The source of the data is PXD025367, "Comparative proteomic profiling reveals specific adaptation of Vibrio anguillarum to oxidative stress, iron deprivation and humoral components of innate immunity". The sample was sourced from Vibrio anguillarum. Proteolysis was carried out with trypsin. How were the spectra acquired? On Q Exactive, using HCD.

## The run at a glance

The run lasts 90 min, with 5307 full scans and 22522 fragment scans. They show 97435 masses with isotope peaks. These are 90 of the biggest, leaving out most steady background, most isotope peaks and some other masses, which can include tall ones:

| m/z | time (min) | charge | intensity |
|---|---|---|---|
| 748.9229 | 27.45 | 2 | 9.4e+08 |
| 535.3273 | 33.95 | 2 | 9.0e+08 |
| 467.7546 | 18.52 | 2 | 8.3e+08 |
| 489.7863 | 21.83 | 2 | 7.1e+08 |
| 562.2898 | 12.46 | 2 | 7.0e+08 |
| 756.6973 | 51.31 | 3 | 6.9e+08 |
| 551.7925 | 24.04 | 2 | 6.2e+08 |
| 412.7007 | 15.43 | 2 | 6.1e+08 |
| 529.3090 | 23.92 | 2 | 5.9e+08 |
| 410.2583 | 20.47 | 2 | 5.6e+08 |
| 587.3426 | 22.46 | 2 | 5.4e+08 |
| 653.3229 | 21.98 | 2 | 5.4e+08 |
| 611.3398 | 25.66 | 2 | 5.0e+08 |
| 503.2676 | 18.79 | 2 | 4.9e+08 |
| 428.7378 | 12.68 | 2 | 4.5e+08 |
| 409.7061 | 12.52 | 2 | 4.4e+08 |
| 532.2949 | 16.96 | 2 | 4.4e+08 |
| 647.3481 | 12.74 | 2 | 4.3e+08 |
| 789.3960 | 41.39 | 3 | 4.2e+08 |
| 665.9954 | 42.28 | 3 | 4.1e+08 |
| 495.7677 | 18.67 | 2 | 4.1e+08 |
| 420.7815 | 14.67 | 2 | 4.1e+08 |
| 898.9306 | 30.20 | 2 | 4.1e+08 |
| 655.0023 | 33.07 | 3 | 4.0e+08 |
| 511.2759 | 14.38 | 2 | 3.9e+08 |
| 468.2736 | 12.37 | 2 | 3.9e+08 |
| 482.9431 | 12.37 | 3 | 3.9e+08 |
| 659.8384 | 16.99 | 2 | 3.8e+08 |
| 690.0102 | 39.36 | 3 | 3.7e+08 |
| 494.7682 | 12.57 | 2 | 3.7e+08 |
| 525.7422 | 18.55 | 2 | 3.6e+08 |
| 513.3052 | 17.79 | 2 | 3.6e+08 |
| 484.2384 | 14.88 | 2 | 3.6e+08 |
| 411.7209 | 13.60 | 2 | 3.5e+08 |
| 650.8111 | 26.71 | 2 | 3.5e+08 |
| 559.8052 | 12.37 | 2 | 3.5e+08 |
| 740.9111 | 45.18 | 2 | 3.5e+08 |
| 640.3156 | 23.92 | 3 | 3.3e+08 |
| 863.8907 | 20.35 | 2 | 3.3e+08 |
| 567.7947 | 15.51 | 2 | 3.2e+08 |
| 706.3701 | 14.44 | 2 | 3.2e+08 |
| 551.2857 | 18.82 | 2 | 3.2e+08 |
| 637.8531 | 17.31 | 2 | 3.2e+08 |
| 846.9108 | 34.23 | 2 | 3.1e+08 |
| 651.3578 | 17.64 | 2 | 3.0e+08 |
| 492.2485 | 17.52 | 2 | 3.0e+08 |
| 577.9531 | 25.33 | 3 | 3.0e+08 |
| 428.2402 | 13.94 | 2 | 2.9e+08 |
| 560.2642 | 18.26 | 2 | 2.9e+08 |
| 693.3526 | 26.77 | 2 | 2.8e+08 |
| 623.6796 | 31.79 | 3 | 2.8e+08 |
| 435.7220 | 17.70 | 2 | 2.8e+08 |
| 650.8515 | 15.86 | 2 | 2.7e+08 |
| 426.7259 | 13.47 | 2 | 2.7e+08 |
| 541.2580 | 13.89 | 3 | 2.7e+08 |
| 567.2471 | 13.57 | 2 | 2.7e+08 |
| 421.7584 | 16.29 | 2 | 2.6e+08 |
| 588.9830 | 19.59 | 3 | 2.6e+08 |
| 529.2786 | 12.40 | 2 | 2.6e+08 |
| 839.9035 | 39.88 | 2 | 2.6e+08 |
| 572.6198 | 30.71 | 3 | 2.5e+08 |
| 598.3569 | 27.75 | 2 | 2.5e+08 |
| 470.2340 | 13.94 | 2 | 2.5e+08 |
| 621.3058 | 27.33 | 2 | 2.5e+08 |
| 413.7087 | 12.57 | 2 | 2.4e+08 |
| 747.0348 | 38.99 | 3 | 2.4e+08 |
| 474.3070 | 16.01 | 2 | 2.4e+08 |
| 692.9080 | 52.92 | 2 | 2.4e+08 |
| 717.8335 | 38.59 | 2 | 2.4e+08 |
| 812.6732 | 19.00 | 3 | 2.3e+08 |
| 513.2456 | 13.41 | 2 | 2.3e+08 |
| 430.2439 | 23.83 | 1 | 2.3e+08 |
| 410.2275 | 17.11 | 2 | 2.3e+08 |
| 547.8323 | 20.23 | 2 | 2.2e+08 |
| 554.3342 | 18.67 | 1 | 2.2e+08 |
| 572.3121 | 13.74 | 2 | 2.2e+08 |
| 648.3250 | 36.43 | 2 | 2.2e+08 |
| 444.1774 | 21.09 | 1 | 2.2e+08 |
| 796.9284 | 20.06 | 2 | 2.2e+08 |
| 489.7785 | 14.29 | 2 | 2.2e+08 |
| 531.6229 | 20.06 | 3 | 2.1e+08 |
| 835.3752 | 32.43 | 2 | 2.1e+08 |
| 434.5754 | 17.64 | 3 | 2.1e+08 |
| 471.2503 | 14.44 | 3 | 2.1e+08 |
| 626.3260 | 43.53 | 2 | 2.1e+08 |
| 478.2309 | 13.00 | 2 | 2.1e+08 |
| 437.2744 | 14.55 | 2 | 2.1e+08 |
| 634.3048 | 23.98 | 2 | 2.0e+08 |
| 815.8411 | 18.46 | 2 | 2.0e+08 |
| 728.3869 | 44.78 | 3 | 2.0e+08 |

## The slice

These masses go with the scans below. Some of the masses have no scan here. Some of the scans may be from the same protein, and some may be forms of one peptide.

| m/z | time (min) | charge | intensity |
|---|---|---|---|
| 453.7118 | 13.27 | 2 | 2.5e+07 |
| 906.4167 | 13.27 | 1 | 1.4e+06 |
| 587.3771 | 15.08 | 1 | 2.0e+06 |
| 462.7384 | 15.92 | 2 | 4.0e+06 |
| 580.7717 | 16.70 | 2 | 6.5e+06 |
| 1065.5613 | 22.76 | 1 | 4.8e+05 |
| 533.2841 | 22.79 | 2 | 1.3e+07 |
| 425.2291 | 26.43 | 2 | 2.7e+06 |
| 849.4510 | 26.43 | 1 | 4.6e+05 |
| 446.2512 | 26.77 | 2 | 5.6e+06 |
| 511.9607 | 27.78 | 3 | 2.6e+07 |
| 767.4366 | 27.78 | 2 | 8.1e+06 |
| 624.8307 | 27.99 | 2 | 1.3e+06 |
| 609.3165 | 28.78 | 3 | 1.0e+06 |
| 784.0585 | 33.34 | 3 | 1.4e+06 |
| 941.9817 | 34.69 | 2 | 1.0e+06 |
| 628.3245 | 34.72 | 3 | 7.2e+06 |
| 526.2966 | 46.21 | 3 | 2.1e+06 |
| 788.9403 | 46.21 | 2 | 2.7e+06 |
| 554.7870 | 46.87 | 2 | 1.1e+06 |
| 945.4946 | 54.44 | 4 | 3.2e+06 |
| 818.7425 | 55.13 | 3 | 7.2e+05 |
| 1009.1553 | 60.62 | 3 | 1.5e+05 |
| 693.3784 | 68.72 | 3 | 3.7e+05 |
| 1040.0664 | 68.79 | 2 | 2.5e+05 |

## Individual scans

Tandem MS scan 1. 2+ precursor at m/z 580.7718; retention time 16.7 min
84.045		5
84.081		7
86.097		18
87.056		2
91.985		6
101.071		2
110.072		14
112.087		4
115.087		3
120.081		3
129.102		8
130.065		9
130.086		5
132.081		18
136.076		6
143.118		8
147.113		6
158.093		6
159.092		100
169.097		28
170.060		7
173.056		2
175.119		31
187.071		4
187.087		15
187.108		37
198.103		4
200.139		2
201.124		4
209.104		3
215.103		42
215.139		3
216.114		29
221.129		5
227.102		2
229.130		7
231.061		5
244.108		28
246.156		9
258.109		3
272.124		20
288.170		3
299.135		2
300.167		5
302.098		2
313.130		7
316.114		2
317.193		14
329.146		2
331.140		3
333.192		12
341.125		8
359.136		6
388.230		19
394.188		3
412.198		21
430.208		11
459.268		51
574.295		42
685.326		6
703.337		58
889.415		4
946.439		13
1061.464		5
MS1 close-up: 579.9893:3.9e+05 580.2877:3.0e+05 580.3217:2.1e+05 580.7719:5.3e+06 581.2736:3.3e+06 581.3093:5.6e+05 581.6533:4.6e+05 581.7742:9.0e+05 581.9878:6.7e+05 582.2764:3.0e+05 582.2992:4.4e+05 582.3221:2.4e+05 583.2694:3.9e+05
Best match: VDGWEDAAAAR, 0.99
Matched peaks: 175.119 = y1, 246.156 = y2, 317.193 = y3, 388.230 = y4, 459.268 = y5, 574.295 = y6, 703.337 = y7, 889.415 = y8, 946.439 = y9, 1061.464 = y10, 215.103 = b2, 272.124 = b3, 158.093 = y1-17, 229.130 = y2-17, 300.167 = y3-17, 685.326 = y7-18, 187.108 = a2, 173.056 = int(DG), 187.071 = int(DA), 216.114 = int(GW-28), 244.108 = int(GW), 258.109 = int(DAA), 316.114 = int(EDA), 329.146 = int(DAAA), 359.136 = int(DGW), 84.045 = immonium E-18, 112.087 = immonium R-17, 159.092 = immonium W

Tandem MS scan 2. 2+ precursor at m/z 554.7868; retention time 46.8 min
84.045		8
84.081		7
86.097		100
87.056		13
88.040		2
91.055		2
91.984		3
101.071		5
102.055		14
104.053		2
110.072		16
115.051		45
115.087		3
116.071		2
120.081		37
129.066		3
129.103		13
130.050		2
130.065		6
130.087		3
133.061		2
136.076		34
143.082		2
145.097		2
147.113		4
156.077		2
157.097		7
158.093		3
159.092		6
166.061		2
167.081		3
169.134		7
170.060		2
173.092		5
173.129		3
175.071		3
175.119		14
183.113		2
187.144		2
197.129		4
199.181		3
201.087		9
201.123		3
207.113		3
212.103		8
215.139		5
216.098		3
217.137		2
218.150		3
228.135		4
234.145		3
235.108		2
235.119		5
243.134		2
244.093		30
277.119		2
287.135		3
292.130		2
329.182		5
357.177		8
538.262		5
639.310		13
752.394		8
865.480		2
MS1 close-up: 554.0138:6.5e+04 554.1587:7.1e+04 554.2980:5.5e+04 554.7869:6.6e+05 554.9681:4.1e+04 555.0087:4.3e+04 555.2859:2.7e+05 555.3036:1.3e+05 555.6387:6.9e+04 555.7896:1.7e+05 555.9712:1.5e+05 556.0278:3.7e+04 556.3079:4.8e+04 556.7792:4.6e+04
Best match: [Carbamyl]-AEILTSFER, 0.85
Matched peaks: 175.119 = y1, 538.262 = y4, 639.310 = y5, 752.394 = y6, 865.480 = y7, 115.051 = b1, 244.093 = b2, 357.177 = b3, 158.093 = y1-17, 287.135 = y2-17, 87.056 = a1, 216.098 = a2, 329.182 = a3, 187.144 = int(LT-28), 197.129 = int(LT-18), 207.113 = int(SF-28), 215.139 = int(LT), 235.108 = int(SF), 243.134 = int(EI), 277.119 = int(FE), 84.045 = immonium E-18, 86.097 = immonium L/I, 102.055 = immonium E, 120.081 = immonium F

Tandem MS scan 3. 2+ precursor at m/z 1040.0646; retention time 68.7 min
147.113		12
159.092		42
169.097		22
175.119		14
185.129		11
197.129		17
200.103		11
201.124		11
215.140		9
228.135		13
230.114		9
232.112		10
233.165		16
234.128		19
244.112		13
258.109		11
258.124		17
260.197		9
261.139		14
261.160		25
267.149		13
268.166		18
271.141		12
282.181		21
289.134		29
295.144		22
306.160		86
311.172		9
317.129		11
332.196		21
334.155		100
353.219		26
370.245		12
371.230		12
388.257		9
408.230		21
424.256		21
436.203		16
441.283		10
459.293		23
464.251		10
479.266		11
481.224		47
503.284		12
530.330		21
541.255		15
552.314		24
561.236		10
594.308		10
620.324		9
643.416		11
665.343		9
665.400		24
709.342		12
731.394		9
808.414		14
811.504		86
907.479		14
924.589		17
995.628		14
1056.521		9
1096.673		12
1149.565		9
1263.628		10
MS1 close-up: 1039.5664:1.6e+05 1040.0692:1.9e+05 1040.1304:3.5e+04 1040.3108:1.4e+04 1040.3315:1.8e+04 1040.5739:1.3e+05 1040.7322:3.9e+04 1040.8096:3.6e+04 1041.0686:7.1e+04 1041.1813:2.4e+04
Best match: WFFLAADMTAIPALAAQLK as its M+1 isotope, 0.50 / WFFLAADMTALPALAAQLK as its M+1 isotope, 0.50
The I/L forms fit the peaks equally well.
Matched peaks, taking the likeliest candidate: 147.113 = y1, 260.197 = y2, 388.257 = y3, 459.293 = y4, 530.330 = y5, 643.416 = y6, 811.504 = y8, 924.589 = y9, 995.628 = y10, 1096.673 = y11, 334.155 = b2, 481.224 = b3, 594.308 = b4, 665.343 = b5, 370.245 = y3-18, 371.230 = y3-17, 441.283 = y4-18, 306.160 = a2, 169.097 = int(PA), 185.129 = int(LA), 200.103 = int(AQ), 233.165 = int(FL-28), 258.109 = int(AAD), 261.160 = int(FL), 267.149 = int(FF-28), 271.141 = int(AAQ), 282.181 = int(AIP), 295.144 = int(FF), 332.196 = int(FLA), 353.219 = int(AIPA), 408.230 = int(FFL), 424.256 = int(PALAA), 479.266 = int(FFLA), 552.314 = int(PALAAQ), 159.092 = immonium W

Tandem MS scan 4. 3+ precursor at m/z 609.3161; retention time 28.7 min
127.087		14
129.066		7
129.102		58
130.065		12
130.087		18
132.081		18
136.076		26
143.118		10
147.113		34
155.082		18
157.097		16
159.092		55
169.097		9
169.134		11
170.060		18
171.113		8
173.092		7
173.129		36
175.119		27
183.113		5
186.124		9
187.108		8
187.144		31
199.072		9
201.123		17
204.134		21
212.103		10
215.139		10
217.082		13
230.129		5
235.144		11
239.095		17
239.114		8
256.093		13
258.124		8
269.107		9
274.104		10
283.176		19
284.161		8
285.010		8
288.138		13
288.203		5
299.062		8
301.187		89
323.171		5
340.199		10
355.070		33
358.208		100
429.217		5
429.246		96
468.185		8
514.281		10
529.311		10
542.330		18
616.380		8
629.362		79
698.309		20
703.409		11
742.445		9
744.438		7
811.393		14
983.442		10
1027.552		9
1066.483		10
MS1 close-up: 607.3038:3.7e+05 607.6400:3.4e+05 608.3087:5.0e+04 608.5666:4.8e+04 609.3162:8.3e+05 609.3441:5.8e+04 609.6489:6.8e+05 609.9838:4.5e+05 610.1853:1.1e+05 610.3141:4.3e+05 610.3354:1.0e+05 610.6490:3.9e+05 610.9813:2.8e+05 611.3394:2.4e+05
Best match: WAMHTAIGDTISIAGPGK, 0.99
Matched peaks: 147.113 = y1, 204.134 = y2, 301.187 = y3, 358.208 = y4, 429.246 = y5, 542.330 = y6, 629.362 = y7, 742.445 = y8, 258.124 = b2, 698.309 = b6, 811.393 = b7, 983.442 = b9, 129.102 = y1-18, 130.087 = y1-17, 186.124 = y2-18, 187.108 = y2-17, 283.176 = y3-18, 284.161 = y3-17, 340.199 = y4-18, 1066.483 = b10-18, 230.129 = a2, 127.087 = int(GP-28), 129.066 = int(AG), 143.118 = int(IG-28), 155.082 = int(GP), 171.113 = int(IG), 173.092 = int(TA), 173.129 = int(IS-28), 183.113 = int(IS-18), 187.144 = int(TI-28), 199.072 = int(DT-18), 201.123 = int(IS), 212.103 = int(GPG), 215.139 = int(TI), 217.082 = int(DT), 239.114 = int(HT), 256.093 = int(GDT-18), 269.107 = int(MH), 274.104 = int(GDT), 159.092 = immonium W

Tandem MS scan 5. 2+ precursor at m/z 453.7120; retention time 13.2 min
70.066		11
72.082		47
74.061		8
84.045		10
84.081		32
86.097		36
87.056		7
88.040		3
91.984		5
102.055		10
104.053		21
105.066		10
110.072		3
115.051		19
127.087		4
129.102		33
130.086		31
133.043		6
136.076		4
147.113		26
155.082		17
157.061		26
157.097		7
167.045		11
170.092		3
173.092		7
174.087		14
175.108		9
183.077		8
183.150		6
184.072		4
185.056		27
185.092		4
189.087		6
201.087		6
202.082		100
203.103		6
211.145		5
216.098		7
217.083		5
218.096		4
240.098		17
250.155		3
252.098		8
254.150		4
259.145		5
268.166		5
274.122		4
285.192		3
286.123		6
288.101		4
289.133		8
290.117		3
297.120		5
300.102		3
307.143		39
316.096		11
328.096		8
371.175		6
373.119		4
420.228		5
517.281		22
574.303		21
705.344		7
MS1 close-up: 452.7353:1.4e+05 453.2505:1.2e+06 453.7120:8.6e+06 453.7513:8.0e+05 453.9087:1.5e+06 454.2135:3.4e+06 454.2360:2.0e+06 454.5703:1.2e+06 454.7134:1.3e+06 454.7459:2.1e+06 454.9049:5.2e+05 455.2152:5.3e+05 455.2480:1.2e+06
Best match: SNMGPLC[Carbamidomethyl]K, 0.99
Matched peaks: 147.113 = y1, 307.143 = y2, 420.228 = y3, 517.281 = y4, 259.145 = y4(2+), 574.303 = y5, 705.344 = y6, 202.082 = b2, 129.102 = y1-18, 130.086 = y1-17, 289.133 = y2-18, 290.117 = y2-17, 184.072 = b2-18, 185.056 = b2-17, 316.096 = b3-17, 373.119 = b4-17, 174.087 = a2, 127.087 = int(GP-28), 155.082 = int(GP), 183.150 = int(PL-28), 211.145 = int(PL), 268.166 = int(GPL), 274.122 = int(LC[Carbamidomethyl]), 286.123 = int(MGP), 371.175 = int(PLC[Carbamidomethyl]), 70.066 = immonium P, 84.081 = immonium K-17, 86.097 = immonium L/I, 87.056 = immonium N, 104.053 = immonium M, 133.043 = immonium C(cam)

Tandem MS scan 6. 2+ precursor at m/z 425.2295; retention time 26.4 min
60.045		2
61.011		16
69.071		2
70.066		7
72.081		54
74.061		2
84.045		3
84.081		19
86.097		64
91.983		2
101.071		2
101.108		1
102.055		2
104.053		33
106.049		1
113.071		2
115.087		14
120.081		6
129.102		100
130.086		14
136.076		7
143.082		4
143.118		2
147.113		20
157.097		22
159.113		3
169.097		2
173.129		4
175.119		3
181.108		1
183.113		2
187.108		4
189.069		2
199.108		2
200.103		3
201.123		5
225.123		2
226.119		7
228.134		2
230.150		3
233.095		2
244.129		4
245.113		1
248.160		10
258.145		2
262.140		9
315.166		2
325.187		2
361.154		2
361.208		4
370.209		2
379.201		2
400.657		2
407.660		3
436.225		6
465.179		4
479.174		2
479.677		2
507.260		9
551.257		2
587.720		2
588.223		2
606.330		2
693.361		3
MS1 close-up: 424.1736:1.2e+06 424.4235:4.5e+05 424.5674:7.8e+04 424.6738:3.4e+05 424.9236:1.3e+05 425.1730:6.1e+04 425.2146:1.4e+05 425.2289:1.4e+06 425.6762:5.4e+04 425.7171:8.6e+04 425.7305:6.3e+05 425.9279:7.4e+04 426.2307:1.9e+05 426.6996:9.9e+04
Best match: [Carbamyl]-ISVAGMTK, 0.90
Matched peaks: 147.113 = y1, 248.160 = y2, 379.201 = y3, 436.225 = y4, 507.260 = y5, 606.330 = y6, 693.361 = y7, 157.097 = b1, 244.129 = b2, 130.086 = y1-17, 230.150 = y2-18, 226.119 = b2-18, 325.187 = b3-18, 129.102 = a1, 159.113 = int(SV-28), 169.097 = int(SV-18), 187.108 = int(SV), 189.069 = int(GM), 228.134 = int(VAG), 233.095 = int(MT), 258.145 = int(SVA), 315.166 = int(SVAG), 361.154 = int(AGMT), 60.045 = immonium S, 72.081 = immonium V, 74.061 = immonium T, 84.081 = immonium K-17, 86.097 = immonium L/I, 101.108 = immonium K, 104.053 = immonium M

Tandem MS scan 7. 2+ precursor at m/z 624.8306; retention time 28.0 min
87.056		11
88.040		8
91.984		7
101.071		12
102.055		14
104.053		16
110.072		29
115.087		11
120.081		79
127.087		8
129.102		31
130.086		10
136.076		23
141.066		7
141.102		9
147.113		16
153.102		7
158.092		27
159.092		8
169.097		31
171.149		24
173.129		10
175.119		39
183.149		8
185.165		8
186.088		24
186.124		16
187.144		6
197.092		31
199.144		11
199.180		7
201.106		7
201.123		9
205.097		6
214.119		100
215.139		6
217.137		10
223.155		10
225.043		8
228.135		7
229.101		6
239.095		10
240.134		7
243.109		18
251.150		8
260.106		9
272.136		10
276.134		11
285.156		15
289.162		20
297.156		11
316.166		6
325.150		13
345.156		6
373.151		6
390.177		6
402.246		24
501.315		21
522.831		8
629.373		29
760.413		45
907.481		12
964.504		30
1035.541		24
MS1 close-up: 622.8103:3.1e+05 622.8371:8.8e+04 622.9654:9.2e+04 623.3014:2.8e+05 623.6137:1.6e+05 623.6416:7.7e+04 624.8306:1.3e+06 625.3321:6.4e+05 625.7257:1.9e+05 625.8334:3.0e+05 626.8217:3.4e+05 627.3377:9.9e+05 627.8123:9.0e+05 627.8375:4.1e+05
Best match: VNAGFMQVLNR, 0.99
Matched peaks: 175.119 = y1, 289.162 = y2, 402.246 = y3, 501.315 = y4, 629.373 = y5, 760.413 = y6, 907.481 = y7, 964.504 = y8, 1035.541 = y9, 214.119 = b2, 285.156 = b3, 158.092 = y1-17, 272.136 = y2-17, 197.092 = b2-17, 325.150 = b4-17, 186.124 = a2, 186.088 = int(NA), 205.097 = int(GF), 228.135 = int(QV), 243.109 = int(NAG), 260.106 = int(MQ), 276.134 = int(AGF), 390.177 = int(NAGF), 87.056 = immonium N, 101.071 = immonium Q, 104.053 = immonium M, 120.081 = immonium F

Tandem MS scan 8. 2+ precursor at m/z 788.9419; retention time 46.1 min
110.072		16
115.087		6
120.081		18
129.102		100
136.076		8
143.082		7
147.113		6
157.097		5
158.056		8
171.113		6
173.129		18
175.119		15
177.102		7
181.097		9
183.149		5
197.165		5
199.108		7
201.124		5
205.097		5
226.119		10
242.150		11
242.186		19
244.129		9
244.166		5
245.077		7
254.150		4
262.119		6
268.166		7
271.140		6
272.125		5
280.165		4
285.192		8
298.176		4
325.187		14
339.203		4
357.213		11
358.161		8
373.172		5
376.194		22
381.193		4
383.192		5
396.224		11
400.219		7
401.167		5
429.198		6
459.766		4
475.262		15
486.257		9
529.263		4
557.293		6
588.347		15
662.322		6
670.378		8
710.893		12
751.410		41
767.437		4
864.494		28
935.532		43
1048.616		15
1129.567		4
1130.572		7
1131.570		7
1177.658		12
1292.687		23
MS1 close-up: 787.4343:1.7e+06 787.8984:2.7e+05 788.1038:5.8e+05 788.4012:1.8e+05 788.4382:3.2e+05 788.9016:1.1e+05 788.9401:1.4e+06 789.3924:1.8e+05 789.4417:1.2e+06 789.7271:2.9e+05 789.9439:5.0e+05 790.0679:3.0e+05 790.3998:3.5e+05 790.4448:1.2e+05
Best match: [Carbamyl]-LKDELAIYIVGSGR, 0.90
Matched peaks: 175.119 = y1, 376.194 = y4, 475.262 = y5, 588.347 = y6, 751.410 = y7, 864.494 = y8, 935.532 = y9, 1048.616 = y10, 1177.658 = y11, 1292.687 = y12, 710.893 = y13(2+), 157.097 = b1, 285.192 = b2, 400.219 = b3, 529.263 = b4, 268.166 = b2-17, 383.192 = b3-17, 129.102 = a1, 244.129 = int(KD), 245.077 = int(DE), 357.213 = int(IVGS), 358.161 = int(DEL), 373.172 = int(KDE), 429.198 = int(DELA), 486.257 = int(KDEL), 136.076 = immonium Y

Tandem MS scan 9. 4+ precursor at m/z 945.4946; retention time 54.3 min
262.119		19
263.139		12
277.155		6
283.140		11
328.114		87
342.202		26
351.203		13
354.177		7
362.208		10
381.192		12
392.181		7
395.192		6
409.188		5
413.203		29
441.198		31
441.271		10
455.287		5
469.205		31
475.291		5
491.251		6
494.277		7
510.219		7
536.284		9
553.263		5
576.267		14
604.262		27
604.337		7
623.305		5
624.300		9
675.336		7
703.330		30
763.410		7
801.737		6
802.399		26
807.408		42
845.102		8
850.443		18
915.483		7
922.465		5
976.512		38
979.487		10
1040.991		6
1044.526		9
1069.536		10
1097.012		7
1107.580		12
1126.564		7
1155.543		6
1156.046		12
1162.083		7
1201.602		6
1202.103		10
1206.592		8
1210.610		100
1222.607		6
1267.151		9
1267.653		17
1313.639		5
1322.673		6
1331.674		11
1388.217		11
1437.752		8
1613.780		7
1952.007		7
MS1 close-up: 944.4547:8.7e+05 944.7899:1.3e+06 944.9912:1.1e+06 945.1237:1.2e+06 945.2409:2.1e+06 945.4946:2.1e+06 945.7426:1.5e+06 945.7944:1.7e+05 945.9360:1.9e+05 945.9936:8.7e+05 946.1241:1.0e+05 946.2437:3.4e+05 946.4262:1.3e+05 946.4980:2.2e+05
Best match: SLPDDIYVVIEIPANADPIKYEVDKESGAVFVDR as its M+2 isotope, 0.99
Matched peaks: 536.284 = y4, 763.410 = y7, 850.443 = y8, 979.487 = y9, 1107.580 = y10, 1222.607 = y11, 1613.780 = y14, 1952.007 = y17, 976.512 = y17(2+), 1069.536 = y19(2+), 1126.564 = y20(2+), 1162.083 = y21(2+), 1210.610 = y22(2+), 1267.151 = y23(2+), 845.102 = y23(3+), 1331.674 = y24(2+), 1388.217 = y25(2+), 1437.752 = y26(2+), 413.203 = b4, 1201.602 = b33(3+), 1202.103 = y22-17(2+), 1322.673 = y24-18(2+), 395.192 = b4-18, 510.219 = b5-18, 623.305 = b6-18, 263.139 = int(YV), 277.155 = int(IY), 283.140 = int(PAN), 328.114 = int(PDD), 342.202 = int(VIE), 354.177 = int(PANA), 362.208 = int(YVV), 392.181 = int(DIY), 441.198 = int(LPDD), 441.271 = int(VVIE), 455.287 = int(VIEI), 469.205 = int(PANAD), 475.291 = int(IYVV), 491.251 = int(DIYV), 604.262 = int(PDDIY), 703.330 = int(PDDIYV), 1267.653 = y23(2+) iso1

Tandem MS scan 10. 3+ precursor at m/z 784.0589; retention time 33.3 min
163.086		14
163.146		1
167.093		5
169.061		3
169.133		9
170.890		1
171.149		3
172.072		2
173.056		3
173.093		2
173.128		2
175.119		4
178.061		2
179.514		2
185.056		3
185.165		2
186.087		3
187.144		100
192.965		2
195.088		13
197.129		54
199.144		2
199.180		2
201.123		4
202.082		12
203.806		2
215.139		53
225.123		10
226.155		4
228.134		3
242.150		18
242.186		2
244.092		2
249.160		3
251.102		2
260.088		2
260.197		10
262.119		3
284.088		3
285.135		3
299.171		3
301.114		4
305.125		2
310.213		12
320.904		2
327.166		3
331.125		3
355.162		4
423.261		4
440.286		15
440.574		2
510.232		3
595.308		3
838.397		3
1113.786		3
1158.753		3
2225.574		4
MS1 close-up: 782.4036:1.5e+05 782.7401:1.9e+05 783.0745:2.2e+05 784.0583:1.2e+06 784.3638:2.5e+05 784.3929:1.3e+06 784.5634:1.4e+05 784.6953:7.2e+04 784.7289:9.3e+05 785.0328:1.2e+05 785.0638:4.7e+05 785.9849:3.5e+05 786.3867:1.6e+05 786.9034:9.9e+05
Best match: ITLQGDSIGHFTLENEGDYIK, 0.90
Matched peaks: 260.197 = y2, 423.261 = y3, 595.308 = y5, 838.397 = y7, 215.139 = b2, 242.186 = y2-18, 197.129 = b2-18, 310.213 = b3-18, 187.144 = a2, 167.093 = int(GH-28), 173.056 = int(GD), 173.128 = int(SI-28), 186.087 = int(QG), 195.088 = int(GH), 201.123 = int(SI), 242.150 = int(LQ), 244.092 = int(EN), 260.088 = int(GDS), 285.135 = int(HF), 299.171 = int(LQG), 301.114 = int(QGD)

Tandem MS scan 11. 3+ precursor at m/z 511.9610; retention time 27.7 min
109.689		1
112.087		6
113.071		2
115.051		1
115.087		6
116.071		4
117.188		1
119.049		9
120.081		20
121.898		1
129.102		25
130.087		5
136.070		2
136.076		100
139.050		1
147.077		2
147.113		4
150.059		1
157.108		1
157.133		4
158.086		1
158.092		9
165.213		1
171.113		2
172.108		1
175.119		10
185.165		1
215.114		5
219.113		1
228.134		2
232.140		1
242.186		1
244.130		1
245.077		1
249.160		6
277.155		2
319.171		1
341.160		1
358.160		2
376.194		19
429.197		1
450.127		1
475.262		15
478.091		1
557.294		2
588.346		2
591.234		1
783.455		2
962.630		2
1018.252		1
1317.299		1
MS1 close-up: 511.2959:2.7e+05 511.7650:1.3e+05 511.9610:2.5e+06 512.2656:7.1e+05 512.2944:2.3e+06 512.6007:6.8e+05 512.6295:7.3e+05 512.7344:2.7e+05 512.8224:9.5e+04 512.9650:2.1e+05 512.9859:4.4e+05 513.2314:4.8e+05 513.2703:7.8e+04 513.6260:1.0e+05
Relative to scan 8, the neutral mass is about 43.01 Da lighter. Shared peaks include scan 8's y1, y4, y5 and y6. Shifted by that mass: that scan's b2 to 242.186.
Best match: LKDELAIYIVGSGR, 0.98
Matched peaks: 175.119 = y1, 232.140 = y2, 319.171 = y3, 376.194 = y4, 475.262 = y5, 588.346 = y6, 242.186 = b2, 783.455 = b7, 157.108 = y1-18, 158.092 = y1-17, 215.114 = y2-17, 244.130 = int(KD), 245.077 = int(DE), 249.160 = int(IY-28), 277.155 = int(IY), 358.160 = int(DEL), 429.197 = int(DELA), 112.087 = immonium R-17, 136.076 = immonium Y

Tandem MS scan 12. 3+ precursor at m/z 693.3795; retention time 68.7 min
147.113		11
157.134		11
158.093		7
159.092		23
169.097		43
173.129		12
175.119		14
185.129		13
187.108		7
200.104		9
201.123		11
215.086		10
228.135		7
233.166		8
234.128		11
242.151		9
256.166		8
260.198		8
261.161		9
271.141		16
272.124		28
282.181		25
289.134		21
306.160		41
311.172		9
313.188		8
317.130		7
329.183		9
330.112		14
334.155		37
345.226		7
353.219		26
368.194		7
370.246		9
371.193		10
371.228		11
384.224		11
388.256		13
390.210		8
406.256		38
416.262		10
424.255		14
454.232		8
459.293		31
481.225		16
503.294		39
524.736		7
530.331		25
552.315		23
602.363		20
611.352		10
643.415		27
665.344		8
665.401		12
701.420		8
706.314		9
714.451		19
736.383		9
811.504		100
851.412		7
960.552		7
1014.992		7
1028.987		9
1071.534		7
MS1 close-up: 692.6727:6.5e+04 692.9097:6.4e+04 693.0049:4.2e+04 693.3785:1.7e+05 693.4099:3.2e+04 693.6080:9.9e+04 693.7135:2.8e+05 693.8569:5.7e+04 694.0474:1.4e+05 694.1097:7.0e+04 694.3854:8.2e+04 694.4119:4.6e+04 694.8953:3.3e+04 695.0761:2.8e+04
Best match: WFFLAADMTAIPALAAQLK, 0.50 / WFFLAADMTALPALAAQLK, 0.50
The I/L forms fit the peaks equally well.
Matched peaks, taking the likeliest candidate: 147.113 = y1, 260.198 = y2, 388.256 = y3, 459.293 = y4, 530.331 = y5, 643.415 = y6, 714.451 = y7, 811.504 = y8, 406.256 = y8(2+), 334.155 = b2, 481.225 = b3, 665.344 = b5, 736.383 = b6, 851.412 = b7, 370.246 = y3-18, 371.228 = y3-17, 306.160 = a2, 157.134 = int(LA-28), 169.097 = int(PA), 185.129 = int(LA), 200.104 = int(AQ), 233.166 = int(FL-28), 242.151 = int(QL), 256.166 = int(LAA), 261.161 = int(FL), 271.141 = int(AAQ), 282.181 = int(AIP), 313.188 = int(AQL), 353.219 = int(AIPA), 371.193 = int(LAAD), 384.224 = int(LAAQ), 424.255 = int(PALAA), 552.315 = int(PALAAQ), 159.092 = immonium W

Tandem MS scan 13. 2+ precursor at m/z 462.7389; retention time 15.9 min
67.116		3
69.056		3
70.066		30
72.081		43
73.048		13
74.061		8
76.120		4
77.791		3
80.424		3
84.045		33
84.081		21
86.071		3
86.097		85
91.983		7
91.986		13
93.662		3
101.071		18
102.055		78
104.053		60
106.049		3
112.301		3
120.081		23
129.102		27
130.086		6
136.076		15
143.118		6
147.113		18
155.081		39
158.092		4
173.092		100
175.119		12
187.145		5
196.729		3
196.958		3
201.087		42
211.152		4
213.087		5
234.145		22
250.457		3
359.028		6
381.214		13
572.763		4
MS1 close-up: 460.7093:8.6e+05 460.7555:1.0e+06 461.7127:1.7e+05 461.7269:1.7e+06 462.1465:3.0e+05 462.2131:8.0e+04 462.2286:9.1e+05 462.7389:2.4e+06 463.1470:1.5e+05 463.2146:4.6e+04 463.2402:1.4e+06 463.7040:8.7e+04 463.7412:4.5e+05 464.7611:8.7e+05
Best match: no reliable match

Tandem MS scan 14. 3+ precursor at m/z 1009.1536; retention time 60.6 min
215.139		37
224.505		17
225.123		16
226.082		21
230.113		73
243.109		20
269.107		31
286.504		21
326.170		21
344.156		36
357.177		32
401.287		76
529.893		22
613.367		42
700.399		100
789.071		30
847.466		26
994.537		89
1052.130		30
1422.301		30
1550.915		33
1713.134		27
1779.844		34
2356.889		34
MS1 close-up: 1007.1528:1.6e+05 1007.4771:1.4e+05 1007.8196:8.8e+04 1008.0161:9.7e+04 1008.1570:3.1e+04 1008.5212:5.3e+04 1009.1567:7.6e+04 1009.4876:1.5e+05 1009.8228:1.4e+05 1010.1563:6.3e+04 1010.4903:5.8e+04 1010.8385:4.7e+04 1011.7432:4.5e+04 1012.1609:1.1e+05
Best match: MHGLGNDFMVVDC[Carbamidomethyl]ITQNVFFSPDLIR, 0.60
Matched peaks: 401.287 = y3, 613.367 = y5, 700.399 = y6, 847.466 = y7, 994.537 = y8, 269.107 = b2, 215.139 = int(IT), 230.113 = int(TQ), 243.109 = int(QN), 326.170 = int(PDL), 344.156 = int(TQN)

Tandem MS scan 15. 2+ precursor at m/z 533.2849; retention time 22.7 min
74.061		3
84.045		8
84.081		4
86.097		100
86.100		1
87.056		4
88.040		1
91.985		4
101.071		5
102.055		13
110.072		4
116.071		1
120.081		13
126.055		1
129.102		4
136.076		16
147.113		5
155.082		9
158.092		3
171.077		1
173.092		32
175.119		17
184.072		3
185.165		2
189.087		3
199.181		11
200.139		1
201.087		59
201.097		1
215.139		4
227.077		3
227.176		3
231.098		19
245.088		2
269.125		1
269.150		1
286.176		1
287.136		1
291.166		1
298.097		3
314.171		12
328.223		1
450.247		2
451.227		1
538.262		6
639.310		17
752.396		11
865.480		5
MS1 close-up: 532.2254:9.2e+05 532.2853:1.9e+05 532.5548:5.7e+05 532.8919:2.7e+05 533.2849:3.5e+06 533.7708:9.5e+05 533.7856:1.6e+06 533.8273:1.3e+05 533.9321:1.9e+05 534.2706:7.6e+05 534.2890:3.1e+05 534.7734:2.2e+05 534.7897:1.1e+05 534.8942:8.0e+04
Against scan 2, the neutral mass is about 43.00 Da lighter. The peaks in common include that scan's y1, y4, y5, y6 and y7. Shifted by that mass: scan 2's b2 to 201.087, b3 to 314.171.
Best match: AEILTSFER, 0.99
Matched peaks: 175.119 = y1, 451.227 = y3, 538.262 = y4, 639.310 = y5, 752.396 = y6, 865.480 = y7, 201.087 = b2, 314.171 = b3, 158.092 = y1-17, 287.136 = y2-17, 173.092 = a2, 286.176 = a3, 171.077 = int(TS-18), 189.087 = int(TS), 199.181 = int(IL-28), 215.139 = int(LT), 227.176 = int(IL), 328.223 = int(ILT), 74.061 = immonium T, 84.045 = immonium E-18, 86.097 = immonium L/I, 102.055 = immonium E, 120.081 = immonium F

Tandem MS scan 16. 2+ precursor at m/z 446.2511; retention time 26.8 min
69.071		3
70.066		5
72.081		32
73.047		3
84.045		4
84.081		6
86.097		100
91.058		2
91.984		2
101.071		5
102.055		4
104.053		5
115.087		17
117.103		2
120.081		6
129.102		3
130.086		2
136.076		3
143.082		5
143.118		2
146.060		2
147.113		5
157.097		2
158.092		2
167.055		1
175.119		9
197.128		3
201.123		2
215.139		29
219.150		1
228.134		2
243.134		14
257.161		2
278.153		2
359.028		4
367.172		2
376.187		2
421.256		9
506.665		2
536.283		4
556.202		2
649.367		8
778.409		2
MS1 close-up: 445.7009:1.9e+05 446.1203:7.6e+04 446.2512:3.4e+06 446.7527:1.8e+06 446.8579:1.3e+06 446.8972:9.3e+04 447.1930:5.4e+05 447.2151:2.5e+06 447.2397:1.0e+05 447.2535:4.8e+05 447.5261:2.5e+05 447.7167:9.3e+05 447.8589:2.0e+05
Best match: IEIDFVR, 0.99
Matched peaks: 175.119 = y1, 421.256 = y3, 536.283 = y4, 649.367 = y5, 778.409 = y6, 243.134 = b2, 158.092 = y1-17, 257.161 = y2-17, 215.139 = a2, 376.187 = int(IDF), 72.081 = immonium V, 84.045 = immonium E-18, 86.097 = immonium L/I, 102.055 = immonium E, 120.081 = immonium F

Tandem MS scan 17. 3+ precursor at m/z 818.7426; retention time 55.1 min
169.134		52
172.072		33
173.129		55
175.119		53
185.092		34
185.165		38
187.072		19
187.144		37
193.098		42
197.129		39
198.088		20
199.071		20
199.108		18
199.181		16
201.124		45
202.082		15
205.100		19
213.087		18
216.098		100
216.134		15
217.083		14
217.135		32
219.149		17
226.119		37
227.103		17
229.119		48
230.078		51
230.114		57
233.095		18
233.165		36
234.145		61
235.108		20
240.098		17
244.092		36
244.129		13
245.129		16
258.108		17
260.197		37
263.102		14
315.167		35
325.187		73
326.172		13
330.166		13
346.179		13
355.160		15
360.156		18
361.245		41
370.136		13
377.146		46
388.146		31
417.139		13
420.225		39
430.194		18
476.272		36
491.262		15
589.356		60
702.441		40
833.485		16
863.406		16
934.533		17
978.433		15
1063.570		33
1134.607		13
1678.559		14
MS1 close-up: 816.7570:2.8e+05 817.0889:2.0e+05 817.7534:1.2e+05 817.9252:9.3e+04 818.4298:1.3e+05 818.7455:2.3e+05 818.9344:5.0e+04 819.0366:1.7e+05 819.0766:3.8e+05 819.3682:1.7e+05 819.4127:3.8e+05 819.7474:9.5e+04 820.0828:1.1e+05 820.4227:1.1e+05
Best match: GTNDFVTNVDKEAETMIIDTIK, 0.90
Matched peaks: 260.197 = y2, 361.245 = y3, 476.272 = y4, 589.356 = y5, 702.441 = y6, 833.485 = y7, 934.533 = y8, 1063.570 = y9, 1134.607 = y10, 388.146 = b4, 370.136 = b4-18

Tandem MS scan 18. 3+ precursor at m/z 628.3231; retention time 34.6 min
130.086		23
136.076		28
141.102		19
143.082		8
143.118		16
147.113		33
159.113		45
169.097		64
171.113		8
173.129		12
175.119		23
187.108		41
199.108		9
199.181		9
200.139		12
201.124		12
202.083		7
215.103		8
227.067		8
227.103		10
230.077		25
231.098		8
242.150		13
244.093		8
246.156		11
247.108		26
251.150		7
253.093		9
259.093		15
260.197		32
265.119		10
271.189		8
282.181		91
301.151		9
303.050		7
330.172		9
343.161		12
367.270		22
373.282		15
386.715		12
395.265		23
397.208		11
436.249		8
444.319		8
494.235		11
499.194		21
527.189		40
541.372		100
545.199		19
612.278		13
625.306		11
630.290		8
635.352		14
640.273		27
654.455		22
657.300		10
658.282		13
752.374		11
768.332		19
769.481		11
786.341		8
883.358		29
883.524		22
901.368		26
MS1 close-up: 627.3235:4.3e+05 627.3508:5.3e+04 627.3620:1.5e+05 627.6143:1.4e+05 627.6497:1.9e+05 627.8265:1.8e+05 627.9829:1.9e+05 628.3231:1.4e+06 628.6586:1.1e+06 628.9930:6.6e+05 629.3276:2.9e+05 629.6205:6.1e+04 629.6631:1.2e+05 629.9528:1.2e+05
Best match: EYDHIQDVNDLPALLK, 0.99
Matched peaks: 147.113 = y1, 260.197 = y2, 373.282 = y3, 444.319 = y4, 541.372 = y5, 271.189 = y5(2+), 654.455 = y6, 769.481 = y7, 883.524 = y8, 545.199 = b4, 658.282 = b5, 786.341 = b6, 901.368 = b7, 130.086 = y1-17, 527.189 = b4-18, 640.273 = b5-18, 768.332 = b6-18, 883.358 = b7-18, 265.119 = a2, 630.290 = a5, 141.102 = int(PA-28), 169.097 = int(PA), 187.108 = int(DV-28), 202.083 = int(ND-28), 215.103 = int(DV), 230.077 = int(ND), 242.150 = int(IQ), 244.093 = int(QD), 251.150 = int(HI), 253.093 = int(DH), 282.181 = int(LPA), 343.161 = int(QDV), 395.265 = int(LPAL), 397.208 = int(DLPA), 494.235 = int(DHIQ), 136.076 = immonium Y

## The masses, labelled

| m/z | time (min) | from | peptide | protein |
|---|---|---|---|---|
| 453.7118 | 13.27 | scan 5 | SNMGPLC[Carbamidomethyl]K | Aminotransferase (A0A1Y0NT16) |
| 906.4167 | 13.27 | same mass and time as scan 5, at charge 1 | SNMGPLC[Carbamidomethyl]K | Aminotransferase (A0A1Y0NT16) |
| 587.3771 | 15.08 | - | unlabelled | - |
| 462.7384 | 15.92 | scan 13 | unlabelled | - |
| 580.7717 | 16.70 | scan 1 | VDGWEDAAAAR | ppa |
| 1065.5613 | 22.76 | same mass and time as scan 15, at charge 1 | AEILTSFER | ppa |
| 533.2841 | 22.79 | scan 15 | AEILTSFER | ppa |
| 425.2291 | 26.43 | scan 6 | [Carbamyl]-ISVAGMTK | Aminotransferase (A0A1Y0NT16) |
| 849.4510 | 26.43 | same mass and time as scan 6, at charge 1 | [Carbamyl]-ISVAGMTK | Aminotransferase (A0A1Y0NT16) |
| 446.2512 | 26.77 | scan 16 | IEIDFVR | Siderophore-interacting protein (A0AAW4B350) |
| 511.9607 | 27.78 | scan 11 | LKDELAIYIVGSGR | Aminotransferase (A0A1Y0NT16) |
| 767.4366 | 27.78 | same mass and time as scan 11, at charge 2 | LKDELAIYIVGSGR | Aminotransferase (A0A1Y0NT16) |
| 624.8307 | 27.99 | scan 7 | VNAGFMQVLNR | dapF |
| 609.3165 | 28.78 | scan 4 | WAMHTAIGDTISIAGPGK | Siderophore-interacting protein (A0AAW4B350) |
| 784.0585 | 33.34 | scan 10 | ITLQGDSIGHFTLENEGDYIK | Siderophore-interacting protein (A0AAW4B350) |
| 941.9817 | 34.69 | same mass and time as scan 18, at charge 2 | EYDHIQDVNDLPALLK | ppa |
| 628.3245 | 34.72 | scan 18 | EYDHIQDVNDLPALLK | ppa |
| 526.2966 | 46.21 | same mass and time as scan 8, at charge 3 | [Carbamyl]-LKDELAIYIVGSGR | Aminotransferase (A0A1Y0NT16) |
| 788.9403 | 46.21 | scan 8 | [Carbamyl]-LKDELAIYIVGSGR | Aminotransferase (A0A1Y0NT16) |
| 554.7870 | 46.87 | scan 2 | [Carbamyl]-AEILTSFER | ppa |
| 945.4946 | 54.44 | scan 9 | SLPDDIYVVIEIPANADPIKYEVDKESGAVFVDR as its M+2 isotope | ppa |
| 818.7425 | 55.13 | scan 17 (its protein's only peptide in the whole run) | GTNDFVTNVDKEAETMIIDTIK | Inositol-1-monophosphatase (A0AAW4BEB0) (rests on one peptide) |
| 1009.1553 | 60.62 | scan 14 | MHGLGNDFMVVDC[Carbamidomethyl]ITQNVFFSPDLIR (uncertain) | dapF, if the peptide is right |
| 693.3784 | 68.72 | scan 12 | WFFLAADMTAIPALAAQLK (I or L uncertain) | Siderophore-interacting protein (A0AAW4B350) |
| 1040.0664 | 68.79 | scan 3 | WFFLAADMTAIPALAAQLK as its M+1 isotope (I or L uncertain) | Siderophore-interacting protein (A0AAW4B350) |

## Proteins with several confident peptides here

- Scans 1, 2, 9, 15 and 18: 4 peptides of Inorganic pyrophosphatase (ppa, A0A191W6H0). These scans cover residues 11-44, 117-132 and 153-172 of its 175 residues.
- Scans 3, 4, 10, 12 and 16: 4 peptides of Siderophore-interacting protein (EAY07_02795, A0AAW4B350). These scans cover residues 29-49, 86-92, 106-123 and 133-151 of its 263 residues.
- Scans 5, 6, 8 and 11: 3 peptides of Aminotransferase (EAY07_14790, A0A1Y0NT16). These scans cover residues 361-390 of its 396 residues.